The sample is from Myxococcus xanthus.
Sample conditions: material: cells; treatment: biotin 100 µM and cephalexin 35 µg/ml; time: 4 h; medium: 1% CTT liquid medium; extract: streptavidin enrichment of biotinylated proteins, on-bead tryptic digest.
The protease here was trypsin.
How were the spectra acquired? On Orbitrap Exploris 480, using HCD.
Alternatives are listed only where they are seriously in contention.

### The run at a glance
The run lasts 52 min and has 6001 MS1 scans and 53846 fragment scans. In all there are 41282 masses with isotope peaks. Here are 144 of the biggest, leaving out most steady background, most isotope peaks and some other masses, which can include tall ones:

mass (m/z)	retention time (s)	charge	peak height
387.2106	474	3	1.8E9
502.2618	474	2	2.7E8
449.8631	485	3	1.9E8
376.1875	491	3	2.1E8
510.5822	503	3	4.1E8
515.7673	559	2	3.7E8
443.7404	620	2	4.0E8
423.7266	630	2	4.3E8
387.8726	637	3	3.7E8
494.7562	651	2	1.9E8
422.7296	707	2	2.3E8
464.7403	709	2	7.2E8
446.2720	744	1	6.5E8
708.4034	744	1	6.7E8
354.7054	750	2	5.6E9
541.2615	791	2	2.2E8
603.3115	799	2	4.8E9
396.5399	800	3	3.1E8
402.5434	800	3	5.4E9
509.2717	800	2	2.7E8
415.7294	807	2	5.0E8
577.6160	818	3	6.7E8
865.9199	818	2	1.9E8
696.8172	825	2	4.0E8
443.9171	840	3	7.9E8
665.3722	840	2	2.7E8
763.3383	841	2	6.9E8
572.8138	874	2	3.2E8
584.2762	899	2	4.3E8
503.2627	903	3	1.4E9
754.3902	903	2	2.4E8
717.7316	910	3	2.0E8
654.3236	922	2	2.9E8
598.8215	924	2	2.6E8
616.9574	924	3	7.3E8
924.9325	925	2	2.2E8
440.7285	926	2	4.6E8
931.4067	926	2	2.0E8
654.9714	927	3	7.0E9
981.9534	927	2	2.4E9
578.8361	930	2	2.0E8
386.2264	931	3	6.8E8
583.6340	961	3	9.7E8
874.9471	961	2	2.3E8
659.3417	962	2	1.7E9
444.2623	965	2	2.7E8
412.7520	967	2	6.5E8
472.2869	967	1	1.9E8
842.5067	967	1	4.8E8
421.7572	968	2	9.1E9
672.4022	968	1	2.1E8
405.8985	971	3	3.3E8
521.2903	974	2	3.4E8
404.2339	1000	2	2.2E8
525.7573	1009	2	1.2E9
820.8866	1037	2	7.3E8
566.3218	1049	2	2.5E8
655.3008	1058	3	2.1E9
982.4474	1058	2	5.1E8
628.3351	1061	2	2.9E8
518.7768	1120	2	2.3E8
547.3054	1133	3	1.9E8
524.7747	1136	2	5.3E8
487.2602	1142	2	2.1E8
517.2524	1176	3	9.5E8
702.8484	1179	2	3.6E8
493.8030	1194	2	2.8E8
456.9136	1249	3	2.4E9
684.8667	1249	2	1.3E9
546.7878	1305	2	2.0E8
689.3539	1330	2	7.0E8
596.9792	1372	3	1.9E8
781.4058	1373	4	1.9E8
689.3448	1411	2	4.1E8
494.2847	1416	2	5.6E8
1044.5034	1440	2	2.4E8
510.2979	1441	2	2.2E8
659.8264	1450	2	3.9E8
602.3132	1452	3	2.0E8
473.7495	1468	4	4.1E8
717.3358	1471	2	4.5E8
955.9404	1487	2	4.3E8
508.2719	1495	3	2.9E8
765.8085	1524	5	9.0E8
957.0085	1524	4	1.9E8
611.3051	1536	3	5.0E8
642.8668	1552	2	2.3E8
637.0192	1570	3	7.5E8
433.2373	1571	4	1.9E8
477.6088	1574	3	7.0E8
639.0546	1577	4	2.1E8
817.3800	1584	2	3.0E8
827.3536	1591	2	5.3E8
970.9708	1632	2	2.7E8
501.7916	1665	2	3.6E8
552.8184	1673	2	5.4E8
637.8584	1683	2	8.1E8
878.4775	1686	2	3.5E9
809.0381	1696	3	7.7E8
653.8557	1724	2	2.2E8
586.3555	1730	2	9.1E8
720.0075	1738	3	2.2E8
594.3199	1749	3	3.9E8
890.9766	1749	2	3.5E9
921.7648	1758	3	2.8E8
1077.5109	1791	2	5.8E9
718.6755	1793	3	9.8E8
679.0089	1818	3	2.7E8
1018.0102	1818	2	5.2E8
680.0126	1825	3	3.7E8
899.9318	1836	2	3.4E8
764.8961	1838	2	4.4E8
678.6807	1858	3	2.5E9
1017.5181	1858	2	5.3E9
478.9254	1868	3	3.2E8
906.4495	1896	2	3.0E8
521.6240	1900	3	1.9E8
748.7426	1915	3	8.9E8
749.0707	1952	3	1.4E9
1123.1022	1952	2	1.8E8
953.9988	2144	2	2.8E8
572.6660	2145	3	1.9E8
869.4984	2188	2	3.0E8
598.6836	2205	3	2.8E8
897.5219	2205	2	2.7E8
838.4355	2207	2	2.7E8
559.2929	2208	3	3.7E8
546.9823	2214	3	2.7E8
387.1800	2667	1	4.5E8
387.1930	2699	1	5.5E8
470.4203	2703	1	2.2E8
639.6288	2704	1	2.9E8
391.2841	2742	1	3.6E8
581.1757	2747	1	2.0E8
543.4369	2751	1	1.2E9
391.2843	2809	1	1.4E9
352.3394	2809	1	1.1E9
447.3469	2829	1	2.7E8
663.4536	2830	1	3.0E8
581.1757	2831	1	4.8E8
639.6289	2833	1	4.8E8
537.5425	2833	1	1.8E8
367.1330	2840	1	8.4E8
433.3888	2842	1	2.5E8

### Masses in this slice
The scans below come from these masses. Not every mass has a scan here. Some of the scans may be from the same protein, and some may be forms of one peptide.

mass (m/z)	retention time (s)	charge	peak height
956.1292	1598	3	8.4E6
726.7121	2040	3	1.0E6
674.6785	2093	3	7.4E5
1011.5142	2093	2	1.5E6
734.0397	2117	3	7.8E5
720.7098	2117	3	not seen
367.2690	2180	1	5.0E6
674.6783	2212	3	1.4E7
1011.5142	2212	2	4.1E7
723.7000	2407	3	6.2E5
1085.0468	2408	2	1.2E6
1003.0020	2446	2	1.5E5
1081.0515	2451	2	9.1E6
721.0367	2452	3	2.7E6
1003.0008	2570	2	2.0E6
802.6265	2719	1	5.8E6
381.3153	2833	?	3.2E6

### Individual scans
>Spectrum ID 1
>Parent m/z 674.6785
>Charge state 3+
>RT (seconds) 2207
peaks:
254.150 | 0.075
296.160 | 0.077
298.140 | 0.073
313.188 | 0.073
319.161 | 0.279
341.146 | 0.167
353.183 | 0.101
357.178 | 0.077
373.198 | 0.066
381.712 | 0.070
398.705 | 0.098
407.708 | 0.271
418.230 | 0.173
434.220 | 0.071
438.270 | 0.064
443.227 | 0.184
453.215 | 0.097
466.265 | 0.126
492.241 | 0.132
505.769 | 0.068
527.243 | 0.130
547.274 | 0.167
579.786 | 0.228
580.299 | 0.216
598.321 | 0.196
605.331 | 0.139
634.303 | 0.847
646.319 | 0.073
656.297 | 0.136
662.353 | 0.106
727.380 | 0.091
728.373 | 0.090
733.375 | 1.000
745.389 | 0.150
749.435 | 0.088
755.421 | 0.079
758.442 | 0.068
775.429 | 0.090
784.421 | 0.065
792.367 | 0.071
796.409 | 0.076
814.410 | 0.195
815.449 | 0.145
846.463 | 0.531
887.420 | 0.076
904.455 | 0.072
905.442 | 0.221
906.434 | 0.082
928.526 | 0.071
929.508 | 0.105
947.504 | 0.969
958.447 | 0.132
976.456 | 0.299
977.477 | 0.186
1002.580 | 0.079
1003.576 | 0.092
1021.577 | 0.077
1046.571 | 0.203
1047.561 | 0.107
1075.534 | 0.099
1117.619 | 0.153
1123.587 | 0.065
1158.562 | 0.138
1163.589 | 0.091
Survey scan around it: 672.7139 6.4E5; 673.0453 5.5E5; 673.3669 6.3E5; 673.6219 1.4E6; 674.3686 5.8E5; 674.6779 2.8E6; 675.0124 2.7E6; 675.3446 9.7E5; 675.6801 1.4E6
Fragment matches:
- y3 +DGK, 319.161
- y4 +V, 418.230
- y5 +E, 547.274
- y6 +S, 634.303
- y7 +V, 733.375
- y8 +L, 846.463
- y9 +T, 947.504
- y10 +V, 1046.571
- y11 +A, 1117.619
- b3 +QLA, 313.188
- b6 +GLD, 598.321
- b7 +F, 745.389
- b9 +C(cam)A, 976.456
- b10 +V, 1075.534
- y9-18, 929.508
- b3-17, 296.160
- b4-17, 353.183
- b5-17, 466.265
- b7-18, 727.380
- b7-17, 728.373
- b8-18, 887.420
- b9-18, 958.447
- b11-18, 1158.562
- internal AGLD, 357.178
Proposed peptide: QLAGLDFC(cam)AVTLVSEVDGK
Chance of being right: 0.99
Alternative assignments: none in contention
Source protein: diguanylate cyclase (MXAN_3705, Q1D632)

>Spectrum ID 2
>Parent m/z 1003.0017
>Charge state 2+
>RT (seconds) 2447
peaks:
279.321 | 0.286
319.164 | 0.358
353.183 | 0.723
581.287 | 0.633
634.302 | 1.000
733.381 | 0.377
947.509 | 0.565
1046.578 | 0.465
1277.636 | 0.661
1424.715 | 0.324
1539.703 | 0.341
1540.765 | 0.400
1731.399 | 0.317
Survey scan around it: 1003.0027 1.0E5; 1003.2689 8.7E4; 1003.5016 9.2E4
Compared with scan 1, the neutral mass is about 17.02 Da lighter. Recurring here: scan 1's y3, y6, y7, y9 and y10. Moved by the same mass: scan 1's b6 to 581.287.
Fragment matches:
- y3 +DGK, 319.164
- y6 +SEV, 634.302
- y7 +V, 733.381
- y9 +TL, 947.509
- y10 +V, 1046.578
- y12 +C(cam)A, 1277.636
- y13 +F, 1424.715
- b4, 353.183
- b6 +LD, 581.287
Proposed peptide: (pyro)-QLAGLDFC(cam)AVTLVSEVDGK
Chance of being right: 0.90
Alternative assignments: none in contention
Source protein: diguanylate cyclase (MXAN_3705, Q1D632)

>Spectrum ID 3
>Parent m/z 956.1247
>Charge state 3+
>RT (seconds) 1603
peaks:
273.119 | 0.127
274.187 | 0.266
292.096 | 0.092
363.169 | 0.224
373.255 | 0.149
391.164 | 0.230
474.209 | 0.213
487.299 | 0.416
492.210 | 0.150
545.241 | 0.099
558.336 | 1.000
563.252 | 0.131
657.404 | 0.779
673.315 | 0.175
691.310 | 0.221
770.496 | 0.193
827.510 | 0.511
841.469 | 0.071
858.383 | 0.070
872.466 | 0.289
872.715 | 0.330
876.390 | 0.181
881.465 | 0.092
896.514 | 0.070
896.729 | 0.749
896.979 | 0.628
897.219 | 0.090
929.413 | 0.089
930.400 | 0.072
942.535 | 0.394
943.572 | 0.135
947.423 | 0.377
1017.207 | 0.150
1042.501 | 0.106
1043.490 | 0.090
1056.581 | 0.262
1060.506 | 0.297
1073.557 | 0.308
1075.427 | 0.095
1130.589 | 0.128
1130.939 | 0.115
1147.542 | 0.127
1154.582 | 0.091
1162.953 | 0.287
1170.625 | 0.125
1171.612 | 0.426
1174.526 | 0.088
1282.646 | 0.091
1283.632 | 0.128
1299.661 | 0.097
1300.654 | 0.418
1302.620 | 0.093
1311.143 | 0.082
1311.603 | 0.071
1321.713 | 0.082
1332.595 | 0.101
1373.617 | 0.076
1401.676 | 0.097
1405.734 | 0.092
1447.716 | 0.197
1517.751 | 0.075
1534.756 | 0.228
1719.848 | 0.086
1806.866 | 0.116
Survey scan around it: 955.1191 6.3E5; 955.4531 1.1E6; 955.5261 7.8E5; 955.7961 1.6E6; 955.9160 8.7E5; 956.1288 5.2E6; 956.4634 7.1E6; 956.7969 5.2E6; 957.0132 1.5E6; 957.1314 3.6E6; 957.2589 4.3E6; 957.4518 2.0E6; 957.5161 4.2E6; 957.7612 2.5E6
Fragment matches:
- y2 +VR, 274.187
- y3 +V, 373.255
- y4 +N, 487.299
- y5 +A, 558.336
- y6 +V, 657.404
- y7 +L, 770.496
- y8 +G, 827.510
- y9 +N(deam), 942.535
- y10 +N, 1056.581
- y11 +D, 1171.612
- y12 +E, 1300.654
- y13 +F, 1447.716
- y14 +S, 1534.756
- y16 +GQ, 1719.848
- y17 +S, 1806.866
- b3 +M(ox)SG, 292.096
- b4 +V, 391.164
- b5 +T, 492.210
- b6 +A, 563.252
- b7 +Q, 691.310
- b9 +GQ, 876.390
- b10 +A, 947.423
- b11 +L, 1060.506
- b12 +S, 1147.542
- y11-17, 1154.582
- y12-18, 1282.646
- y12-17, 1283.632
- b5-18, 474.209
- b6-18, 545.241
- b9-18, 858.383
- b10-18, 929.413
- b10-17, 930.400
- b11-18, 1042.501
- b11-17, 1043.490
- a4, 363.169
- internal SGQ, 273.119
Proposed peptide: M(ox)SGVTAQGQALSGQSFEDNN(deam)GLVANVVR
Chance of being right: 0.99
Alternative assignments: none in contention
Source protein: diguanylate cyclase (MXAN_3705, Q1D632)

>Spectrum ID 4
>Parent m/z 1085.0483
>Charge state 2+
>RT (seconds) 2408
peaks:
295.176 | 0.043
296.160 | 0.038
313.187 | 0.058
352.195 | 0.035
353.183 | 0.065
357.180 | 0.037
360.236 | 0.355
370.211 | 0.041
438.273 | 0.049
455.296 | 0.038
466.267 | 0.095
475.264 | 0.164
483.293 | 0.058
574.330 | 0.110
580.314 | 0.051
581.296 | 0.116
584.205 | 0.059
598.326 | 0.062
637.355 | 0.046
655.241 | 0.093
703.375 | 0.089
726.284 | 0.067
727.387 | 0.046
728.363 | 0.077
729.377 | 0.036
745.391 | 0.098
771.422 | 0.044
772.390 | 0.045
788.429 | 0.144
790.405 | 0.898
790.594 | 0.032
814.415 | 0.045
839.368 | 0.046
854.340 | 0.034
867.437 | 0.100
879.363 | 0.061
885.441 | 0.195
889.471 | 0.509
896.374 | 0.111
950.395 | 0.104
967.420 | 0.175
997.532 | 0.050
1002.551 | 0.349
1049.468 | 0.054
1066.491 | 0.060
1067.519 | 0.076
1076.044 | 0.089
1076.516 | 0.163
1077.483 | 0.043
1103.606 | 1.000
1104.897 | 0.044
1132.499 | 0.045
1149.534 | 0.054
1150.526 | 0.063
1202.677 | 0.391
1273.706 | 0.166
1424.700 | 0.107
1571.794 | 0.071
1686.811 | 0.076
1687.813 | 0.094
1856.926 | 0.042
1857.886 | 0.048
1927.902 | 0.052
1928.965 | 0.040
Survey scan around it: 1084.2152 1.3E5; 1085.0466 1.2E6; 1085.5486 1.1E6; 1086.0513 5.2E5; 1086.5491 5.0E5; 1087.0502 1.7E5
Relative to scan 1, the neutral mass is about 147.07 Da heavier. The peaks in common include scan 1's b3, b6 and b7.
Fragment matches:
- y3 +GKR, 360.236
- y4 +D, 475.264
- y5 +V, 574.330
- y6 +E, 703.375
- y7 +S, 790.405
- y8 +V, 889.471
- y9 +L, 1002.551
- y10 +T, 1103.606
- y11 +V, 1202.677
- y12 +A, 1273.706
- y12(2+), 637.355
- y13 +C(triox), 1424.700
- y14 +F, 1571.794
- y15 +D, 1686.811
- y17 +GL, 1856.926
- b3 +QLA, 313.187
- b4 +G, 370.211
- b5 +L, 483.293
- b6 +D, 598.326
- b7 +F, 745.391
- b8 +C(triox), 896.374
- b9 +A, 967.420
- b10 +V, 1066.491
- y7-18, 772.390
- b3-18, 295.176
- b3-17, 296.160
- b4-18, 352.195
- b4-17, 353.183
- b5-17, 466.267
- b6-18, 580.314
- b6-17, 581.296
- b7-18, 727.387
- b7-17, 728.363
- b8-17, 879.363
- b9-17, 950.395
- b10-17, 1049.468
- b11-18, 1149.534
- b11-17, 1150.526
- a5, 455.296
- precursor-18(2+), 1076.044
- precursor-17(2+), 1076.516
- internal AGLD, 357.180
- y15 isotope, 1687.813
Proposed peptide: QLAGLDFC(triox)AVTLVSEVDGKR
Chance of being right: 0.90
Alternative assignments: none in contention
Source protein: diguanylate cyclase (MXAN_3705, Q1D632)

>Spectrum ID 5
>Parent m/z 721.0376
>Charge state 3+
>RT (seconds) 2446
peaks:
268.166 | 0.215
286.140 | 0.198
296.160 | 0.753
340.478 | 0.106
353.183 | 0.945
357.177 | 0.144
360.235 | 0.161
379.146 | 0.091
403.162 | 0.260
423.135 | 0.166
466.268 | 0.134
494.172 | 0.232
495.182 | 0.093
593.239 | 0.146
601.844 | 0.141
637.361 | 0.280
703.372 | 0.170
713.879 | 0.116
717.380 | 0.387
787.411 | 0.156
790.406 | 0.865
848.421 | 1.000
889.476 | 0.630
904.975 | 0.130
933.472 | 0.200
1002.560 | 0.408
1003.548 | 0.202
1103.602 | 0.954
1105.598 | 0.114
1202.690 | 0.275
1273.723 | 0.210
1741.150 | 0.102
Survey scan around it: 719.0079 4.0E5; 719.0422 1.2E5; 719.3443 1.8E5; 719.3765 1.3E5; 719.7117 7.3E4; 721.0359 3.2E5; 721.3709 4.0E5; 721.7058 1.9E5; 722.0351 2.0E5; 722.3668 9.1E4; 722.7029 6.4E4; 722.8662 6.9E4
Relative to scan 2, this peptide measures about 156.10 Da heavier. Shared peaks include that scan's b4. Shifted by that mass: scan 2's y6 to 790.406 (y7 here), y7 to 889.476 (y8 here), y9 to 1103.602 (y10 here), y10 to 1202.690 (y11 here).
Fragment matches:
- y3 +GKR, 360.235
- y6 +EVD, 703.372
- y7 +S, 790.406
- y8 +V, 889.476
- y9 +L, 1002.560
- y10 +T, 1103.602
- y11 +V, 1202.690
- y11(2+), 601.844
- y12 +A, 1273.723
- y12(2+), 637.361
- y13(2+) +C(cam), 717.380
- y15(2+) +DF, 848.421
- y16(2+) +L, 904.975
- y17(2+) +G, 933.472
- b3 +(pyro)-QLA, 296.160
- b4 +G, 353.183
- b5 +L, 466.268
- a3, 268.166
- internal GLD, 286.140
- internal AGLD, 357.177
- internal FC(cam)A, 379.146
- internal DFC(cam), 423.135
- internal DFC(cam)A, 494.172
Proposed peptide: (pyro)-QLAGLDFC(cam)AVTLVSEVDGKR
Chance of being right: 0.99
Alternative assignments: none in contention
Source protein: diguanylate cyclase (MXAN_3705, Q1D632)

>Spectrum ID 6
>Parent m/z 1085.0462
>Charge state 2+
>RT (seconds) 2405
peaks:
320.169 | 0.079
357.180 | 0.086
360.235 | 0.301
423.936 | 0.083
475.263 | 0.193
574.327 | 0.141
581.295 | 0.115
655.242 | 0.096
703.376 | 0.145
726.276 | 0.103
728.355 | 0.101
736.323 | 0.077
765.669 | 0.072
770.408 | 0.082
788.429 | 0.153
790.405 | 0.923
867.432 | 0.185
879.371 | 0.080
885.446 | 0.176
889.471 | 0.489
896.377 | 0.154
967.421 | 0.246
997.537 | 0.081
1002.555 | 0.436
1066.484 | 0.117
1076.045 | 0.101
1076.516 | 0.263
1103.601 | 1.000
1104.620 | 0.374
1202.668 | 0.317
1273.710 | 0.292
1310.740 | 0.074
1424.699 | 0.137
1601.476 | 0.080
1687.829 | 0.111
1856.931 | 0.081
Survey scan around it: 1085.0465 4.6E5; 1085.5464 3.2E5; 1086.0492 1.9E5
The same precursor as scan 4 and at about the same time. Recurring here: scan 4's y6, y7, y8, y9, y10, y11, y12 and y13.
Fragment matches:
- y3 +GKR, 360.235
- y4 +D, 475.263
- y5 +V, 574.327
- y6 +E, 703.376
- y7 +S, 790.405
- y8 +V, 889.471
- y9 +L, 1002.555
- y10 +T, 1103.601
- y11 +V, 1202.668
- y12 +A, 1273.710
- y13 +C(triox), 1424.699
- b8, 896.377
- b9 +A, 967.421
- b10 +V, 1066.484
- b6-17, 581.295
- b7-17, 728.355
- precursor-18(2+), 1076.045
- precursor-17(2+), 1076.516
Proposed peptide: QLAGLDFC(triox)AVTLVSEVDGKR
Chance of being right: 0.90
Alternative assignments: none in contention
Source protein: diguanylate cyclase (MXAN_3705, Q1D632)

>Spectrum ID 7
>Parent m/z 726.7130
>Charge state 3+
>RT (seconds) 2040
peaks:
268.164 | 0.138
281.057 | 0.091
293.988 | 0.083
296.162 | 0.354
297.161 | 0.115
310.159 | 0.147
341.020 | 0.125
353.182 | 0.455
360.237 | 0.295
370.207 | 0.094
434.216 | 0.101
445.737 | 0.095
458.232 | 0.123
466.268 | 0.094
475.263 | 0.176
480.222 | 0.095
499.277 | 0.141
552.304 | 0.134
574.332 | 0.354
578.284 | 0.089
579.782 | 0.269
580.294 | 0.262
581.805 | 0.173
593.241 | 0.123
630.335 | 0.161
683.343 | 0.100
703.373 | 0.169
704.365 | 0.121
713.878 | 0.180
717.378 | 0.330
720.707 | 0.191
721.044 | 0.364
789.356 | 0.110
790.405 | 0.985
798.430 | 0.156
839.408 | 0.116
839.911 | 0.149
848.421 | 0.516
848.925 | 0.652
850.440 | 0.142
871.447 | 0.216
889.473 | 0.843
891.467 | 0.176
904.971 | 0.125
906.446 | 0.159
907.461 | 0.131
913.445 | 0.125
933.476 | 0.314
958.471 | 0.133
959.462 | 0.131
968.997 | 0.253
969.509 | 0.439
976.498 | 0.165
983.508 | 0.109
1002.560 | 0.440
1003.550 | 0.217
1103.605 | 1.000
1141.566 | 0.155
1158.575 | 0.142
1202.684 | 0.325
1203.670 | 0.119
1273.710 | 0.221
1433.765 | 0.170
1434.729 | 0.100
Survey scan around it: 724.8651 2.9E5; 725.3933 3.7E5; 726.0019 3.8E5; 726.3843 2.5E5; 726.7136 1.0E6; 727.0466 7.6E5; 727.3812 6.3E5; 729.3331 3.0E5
Compared with scan 4, the neutral mass is about 9.04 Da heavier. Shared peaks include that scan's y5, y6, y7, y8, y9, y10, y11 and y12.
Fragment matches:
- y3 +GKR, 360.237
- y4 +D, 475.263
- y5 +V, 574.332
- y6 +E, 703.373
- y7 +S, 790.405
- y8 +V, 889.473
- y9 +L, 1002.560
- y10 +T, 1103.605
- y10(2+), 552.304
- y11 +V, 1202.684
- y12 +A, 1273.710
- y13(2+) +C(cam), 717.378
- y15(2+) +DF, 848.421
- y16(2+) +L, 904.971
- y17(2+) +G, 933.476
- y18(2+) +A, 968.997
- b4, 370.207
- y4-17, 458.232
- y15-18(2+), 839.408
- y15-17(2+), 839.911
- b3-17, 296.162
- b4-17, 353.182
- b5-17, 466.268
- b11-18, 1158.575
- precursor-18(3+), 720.707
- precursor-17(3+), 721.044
- y15(2+) isotope, 848.925
Proposed peptide: QLAGLDFC(cam)AVTLVSEVDGKR
Chance of being right: 0.99
Alternative assignments: none in contention
Source protein: diguanylate cyclase (MXAN_3705, Q1D632)

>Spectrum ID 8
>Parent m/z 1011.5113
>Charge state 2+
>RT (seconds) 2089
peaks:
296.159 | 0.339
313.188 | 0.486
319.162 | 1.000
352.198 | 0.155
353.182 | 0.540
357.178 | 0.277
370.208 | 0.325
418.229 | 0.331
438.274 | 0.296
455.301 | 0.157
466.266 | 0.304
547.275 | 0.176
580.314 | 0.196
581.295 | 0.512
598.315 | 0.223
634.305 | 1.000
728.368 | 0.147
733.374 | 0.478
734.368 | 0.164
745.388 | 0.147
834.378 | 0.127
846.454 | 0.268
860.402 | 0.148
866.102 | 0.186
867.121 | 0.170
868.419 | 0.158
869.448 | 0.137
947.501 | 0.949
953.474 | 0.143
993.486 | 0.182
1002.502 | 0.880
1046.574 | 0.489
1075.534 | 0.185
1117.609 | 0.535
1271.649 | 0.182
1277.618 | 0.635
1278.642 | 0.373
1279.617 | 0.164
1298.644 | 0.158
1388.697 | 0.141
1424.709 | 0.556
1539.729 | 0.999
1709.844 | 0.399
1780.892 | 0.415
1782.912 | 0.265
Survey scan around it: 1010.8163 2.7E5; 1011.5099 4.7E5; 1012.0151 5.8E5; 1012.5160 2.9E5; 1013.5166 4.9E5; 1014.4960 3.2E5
Same neutral mass as scan 1, at another charge, but 2 min earlier. The peaks in common include that scan's y4, y5, y6, y7, y8, y9, y10 and y11.
Fragment matches:
- y3 +DGK, 319.162
- y4 +V, 418.229
- y5 +E, 547.275
- y6 +S, 634.305
- y7 +V, 733.374
- y8 +L, 846.454
- y9 +T, 947.501
- y10 +V, 1046.574
- y11 +A, 1117.609
- y12 +C(cam), 1277.618
- y13 +F, 1424.709
- y14 +D, 1539.729
- y16 +GL, 1709.844
- y17 +A, 1780.892
- b3 +QLA, 313.188
- b4 +G, 370.208
- b6 +LD, 598.315
- b7 +F, 745.388
- b10 +C(cam)AV, 1075.534
- b3-17, 296.159
- b4-18, 352.198
- b4-17, 353.182
- b5-17, 466.266
- b6-18, 580.314
- b6-17, 581.295
- b7-17, 728.368
- b12-18, 1271.649
- precursor-18(2+), 1002.502
- internal AGLD, 357.178
Proposed peptide: QLAGLDFC(cam)AVTLVSEVDGK
Chance of being right: 0.99
Alternative assignments: none in contention
Source protein: diguanylate cyclase (MXAN_3705, Q1D632)

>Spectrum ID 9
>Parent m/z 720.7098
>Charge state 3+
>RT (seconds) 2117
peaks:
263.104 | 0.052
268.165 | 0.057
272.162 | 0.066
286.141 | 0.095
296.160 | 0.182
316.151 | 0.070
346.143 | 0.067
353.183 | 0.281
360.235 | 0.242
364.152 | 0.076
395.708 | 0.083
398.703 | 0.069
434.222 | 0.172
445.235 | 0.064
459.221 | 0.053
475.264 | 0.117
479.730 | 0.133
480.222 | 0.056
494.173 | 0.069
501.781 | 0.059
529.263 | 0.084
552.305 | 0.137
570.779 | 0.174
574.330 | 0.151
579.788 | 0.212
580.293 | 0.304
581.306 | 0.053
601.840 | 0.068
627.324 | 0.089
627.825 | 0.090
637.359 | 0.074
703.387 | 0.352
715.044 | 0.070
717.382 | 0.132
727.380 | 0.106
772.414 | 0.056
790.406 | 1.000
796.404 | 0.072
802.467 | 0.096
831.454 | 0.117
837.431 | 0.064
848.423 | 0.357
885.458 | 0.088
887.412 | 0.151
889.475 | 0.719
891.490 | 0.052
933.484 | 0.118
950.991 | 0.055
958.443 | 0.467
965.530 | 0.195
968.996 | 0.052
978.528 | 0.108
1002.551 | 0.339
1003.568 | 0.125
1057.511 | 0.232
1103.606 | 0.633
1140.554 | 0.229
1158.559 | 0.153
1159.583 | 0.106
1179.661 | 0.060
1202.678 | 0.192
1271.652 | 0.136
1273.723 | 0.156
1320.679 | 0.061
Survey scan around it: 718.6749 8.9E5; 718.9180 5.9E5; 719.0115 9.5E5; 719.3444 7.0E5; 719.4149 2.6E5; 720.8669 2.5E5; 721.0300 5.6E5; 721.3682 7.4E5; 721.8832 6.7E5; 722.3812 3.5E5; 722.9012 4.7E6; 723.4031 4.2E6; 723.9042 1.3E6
Fragment matches: no ion series assigned
Proposed peptide: none found

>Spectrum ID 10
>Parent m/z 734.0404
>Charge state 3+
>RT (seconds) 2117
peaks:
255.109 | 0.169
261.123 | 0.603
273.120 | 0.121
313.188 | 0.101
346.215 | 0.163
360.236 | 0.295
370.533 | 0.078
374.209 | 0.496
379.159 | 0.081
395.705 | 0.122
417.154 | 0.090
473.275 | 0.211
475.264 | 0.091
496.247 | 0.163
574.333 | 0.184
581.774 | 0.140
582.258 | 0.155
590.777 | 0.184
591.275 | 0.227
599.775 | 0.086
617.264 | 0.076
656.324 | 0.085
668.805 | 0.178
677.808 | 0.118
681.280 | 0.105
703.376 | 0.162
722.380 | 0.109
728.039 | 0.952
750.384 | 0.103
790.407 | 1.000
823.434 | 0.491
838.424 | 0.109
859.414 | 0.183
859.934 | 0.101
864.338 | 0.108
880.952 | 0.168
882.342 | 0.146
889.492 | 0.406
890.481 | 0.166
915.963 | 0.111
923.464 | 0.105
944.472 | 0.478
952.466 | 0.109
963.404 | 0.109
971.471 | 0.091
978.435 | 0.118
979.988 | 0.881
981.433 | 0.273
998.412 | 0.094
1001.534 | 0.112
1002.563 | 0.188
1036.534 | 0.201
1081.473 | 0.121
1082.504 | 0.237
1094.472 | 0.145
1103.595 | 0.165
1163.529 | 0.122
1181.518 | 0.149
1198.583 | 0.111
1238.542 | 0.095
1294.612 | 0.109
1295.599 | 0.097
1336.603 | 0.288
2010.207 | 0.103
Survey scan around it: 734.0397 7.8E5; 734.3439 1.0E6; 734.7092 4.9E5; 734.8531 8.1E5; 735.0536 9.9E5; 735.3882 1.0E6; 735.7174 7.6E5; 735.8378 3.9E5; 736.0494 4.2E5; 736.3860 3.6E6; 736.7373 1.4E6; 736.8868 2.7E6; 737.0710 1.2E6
Compared with scan 7, the neutral mass is about 21.98 Da heavier. Recurring here: scan 7's y3, y4, y5, y6, y7, y9 and y10. Shifted by that mass, divided by the ion's charge: that scan's y15(2+) to 859.414, y16(2+) to 915.963, y17(2+) to 944.472, y18(2+) to 979.988.
Fragment matches:
- y3 +GKR, 360.236
- y4 +D, 475.264
- y5 +V, 574.333
- y6 +E, 703.376
- y7 +S, 790.407
- y7(2+), 395.705
- y9 +LV, 1002.563
- y10 +T, 1103.595
- y15(2+), 859.414
- y16(2+) +L, 915.963
- y17(2+) +G, 944.472
- y18(2+) +A, 979.988
- y19(2+) +L, 1036.534
- b3 +QLA, 313.188
- y18-17(2+), 971.471
- b11-17, 1181.518
- b12-17, 1294.612
- precursor-18(3+), 728.039
- internal AGLD(na), 379.159
Proposed peptide: QLAGLDFC(cam)AVTLVSEVDGKR plus a sodium ion in place of a proton (+21.982 Da), site not determined
Chance of being right: 0.90
Alternative assignments: none in contention
Source protein: diguanylate cyclase (MXAN_3705, Q1D632)

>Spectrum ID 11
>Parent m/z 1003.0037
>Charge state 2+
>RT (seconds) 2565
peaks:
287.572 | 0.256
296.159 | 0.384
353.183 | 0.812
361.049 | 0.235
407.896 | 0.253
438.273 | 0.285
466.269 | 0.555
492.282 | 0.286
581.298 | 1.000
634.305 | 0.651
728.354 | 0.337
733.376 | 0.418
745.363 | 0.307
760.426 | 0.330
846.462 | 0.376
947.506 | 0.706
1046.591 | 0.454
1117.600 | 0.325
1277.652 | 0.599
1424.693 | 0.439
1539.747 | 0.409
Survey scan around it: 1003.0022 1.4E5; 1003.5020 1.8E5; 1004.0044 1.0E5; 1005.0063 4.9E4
Same precursor as scan 2, but 2 min later. Shared peaks include that scan's b4, b6, y6, y7, y9, y10, y12 and y13.
Fragment matches:
- y6, 634.305
- y7 +V, 733.376
- y8 +L, 846.462
- y9 +T, 947.506
- y10 +V, 1046.591
- y11 +A, 1117.600
- y12 +C(cam), 1277.652
- y13 +F, 1424.693
- y14 +D, 1539.747
- b3 +(pyro)-QLA, 296.159
- b4 +G, 353.183
- b5 +L, 466.269
- b6 +D, 581.298
- b7 +F, 728.354
- a5, 438.273
Proposed peptide: (pyro)-QLAGLDFC(cam)AVTLVSEVDGK
Chance of being right: 0.99
Alternative assignments: none in contention
Source protein: diguanylate cyclase (MXAN_3705, Q1D632)

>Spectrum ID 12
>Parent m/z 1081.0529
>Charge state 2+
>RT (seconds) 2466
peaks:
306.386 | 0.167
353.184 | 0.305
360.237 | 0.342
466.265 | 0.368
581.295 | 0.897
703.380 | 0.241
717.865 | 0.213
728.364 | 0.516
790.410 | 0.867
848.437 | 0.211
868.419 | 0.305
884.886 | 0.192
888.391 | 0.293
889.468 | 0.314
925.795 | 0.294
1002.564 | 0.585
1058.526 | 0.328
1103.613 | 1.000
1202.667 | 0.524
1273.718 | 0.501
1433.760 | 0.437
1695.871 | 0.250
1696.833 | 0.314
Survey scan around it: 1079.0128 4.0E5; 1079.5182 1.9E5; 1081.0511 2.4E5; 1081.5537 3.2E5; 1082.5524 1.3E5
Same neutral mass as scan 5, in a different charge state and at about the same time. The peaks in common include scan 5's y6, y7, y8, y9, y10, y11, y12 and y15(2+).
Fragment matches:
- y3 +GKR, 360.237
- y6 +EVD, 703.380
- y7 +S, 790.410
- y8 +V, 889.468
- y9 +L, 1002.564
- y10 +T, 1103.613
- y11 +V, 1202.667
- y12 +A, 1273.718
- y13 +C(cam), 1433.760
- y15(2+) +DF, 848.437
- b4, 353.184
- b5 +L, 466.265
- b6 +D, 581.295
- b7 +F, 728.364
- b8 +C(cam), 888.391
Proposed peptide: (pyro)-QLAGLDFC(cam)AVTLVSEVDGKR
Chance of being right: 0.99
Alternative assignments: none in contention
Source protein: diguanylate cyclase (MXAN_3705, Q1D632)

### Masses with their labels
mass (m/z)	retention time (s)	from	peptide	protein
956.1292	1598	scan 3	M(ox)SGVTAQGQALSGQSFEDNN(deam)GLVANVVR	diguanylate cyclase (Q1D632)
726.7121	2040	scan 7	QLAGLDFC(cam)AVTLVSEVDGKR	diguanylate cyclase (Q1D632)
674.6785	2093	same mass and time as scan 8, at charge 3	QLAGLDFC(cam)AVTLVSEVDGK	diguanylate cyclase (Q1D632)
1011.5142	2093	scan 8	QLAGLDFC(cam)AVTLVSEVDGK	diguanylate cyclase (Q1D632)
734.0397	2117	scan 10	QLAGLDFC(cam)AVTLVSEVDGKR plus a sodium ion in place of a proton (+21.982 Da), site not determined	diguanylate cyclase (Q1D632)
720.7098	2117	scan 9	not assigned	-
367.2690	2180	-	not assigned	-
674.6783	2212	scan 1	QLAGLDFC(cam)AVTLVSEVDGK	diguanylate cyclase (Q1D632)
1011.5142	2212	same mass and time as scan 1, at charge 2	QLAGLDFC(cam)AVTLVSEVDGK	diguanylate cyclase (Q1D632)
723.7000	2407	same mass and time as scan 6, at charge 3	QLAGLDFC(triox)AVTLVSEVDGKR	diguanylate cyclase (Q1D632)
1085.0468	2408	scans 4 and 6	QLAGLDFC(triox)AVTLVSEVDGKR	diguanylate cyclase (Q1D632)
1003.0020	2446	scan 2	(pyro)-QLAGLDFC(cam)AVTLVSEVDGK	diguanylate cyclase (Q1D632)
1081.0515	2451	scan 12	(pyro)-QLAGLDFC(cam)AVTLVSEVDGKR	diguanylate cyclase (Q1D632)
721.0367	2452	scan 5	(pyro)-QLAGLDFC(cam)AVTLVSEVDGKR	diguanylate cyclase (Q1D632)
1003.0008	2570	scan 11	(pyro)-QLAGLDFC(cam)AVTLVSEVDGK	diguanylate cyclase (Q1D632)
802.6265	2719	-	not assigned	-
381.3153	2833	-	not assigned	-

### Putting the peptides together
- Scans 1, 2, 3, 4, 5, 6, 7, 8, 10, 11 and 12: 3 peptides of diguanylate cyclase (MXAN_3705, Q1D632). These scans cover residues 392-411 and 418-445 of its 710 residues.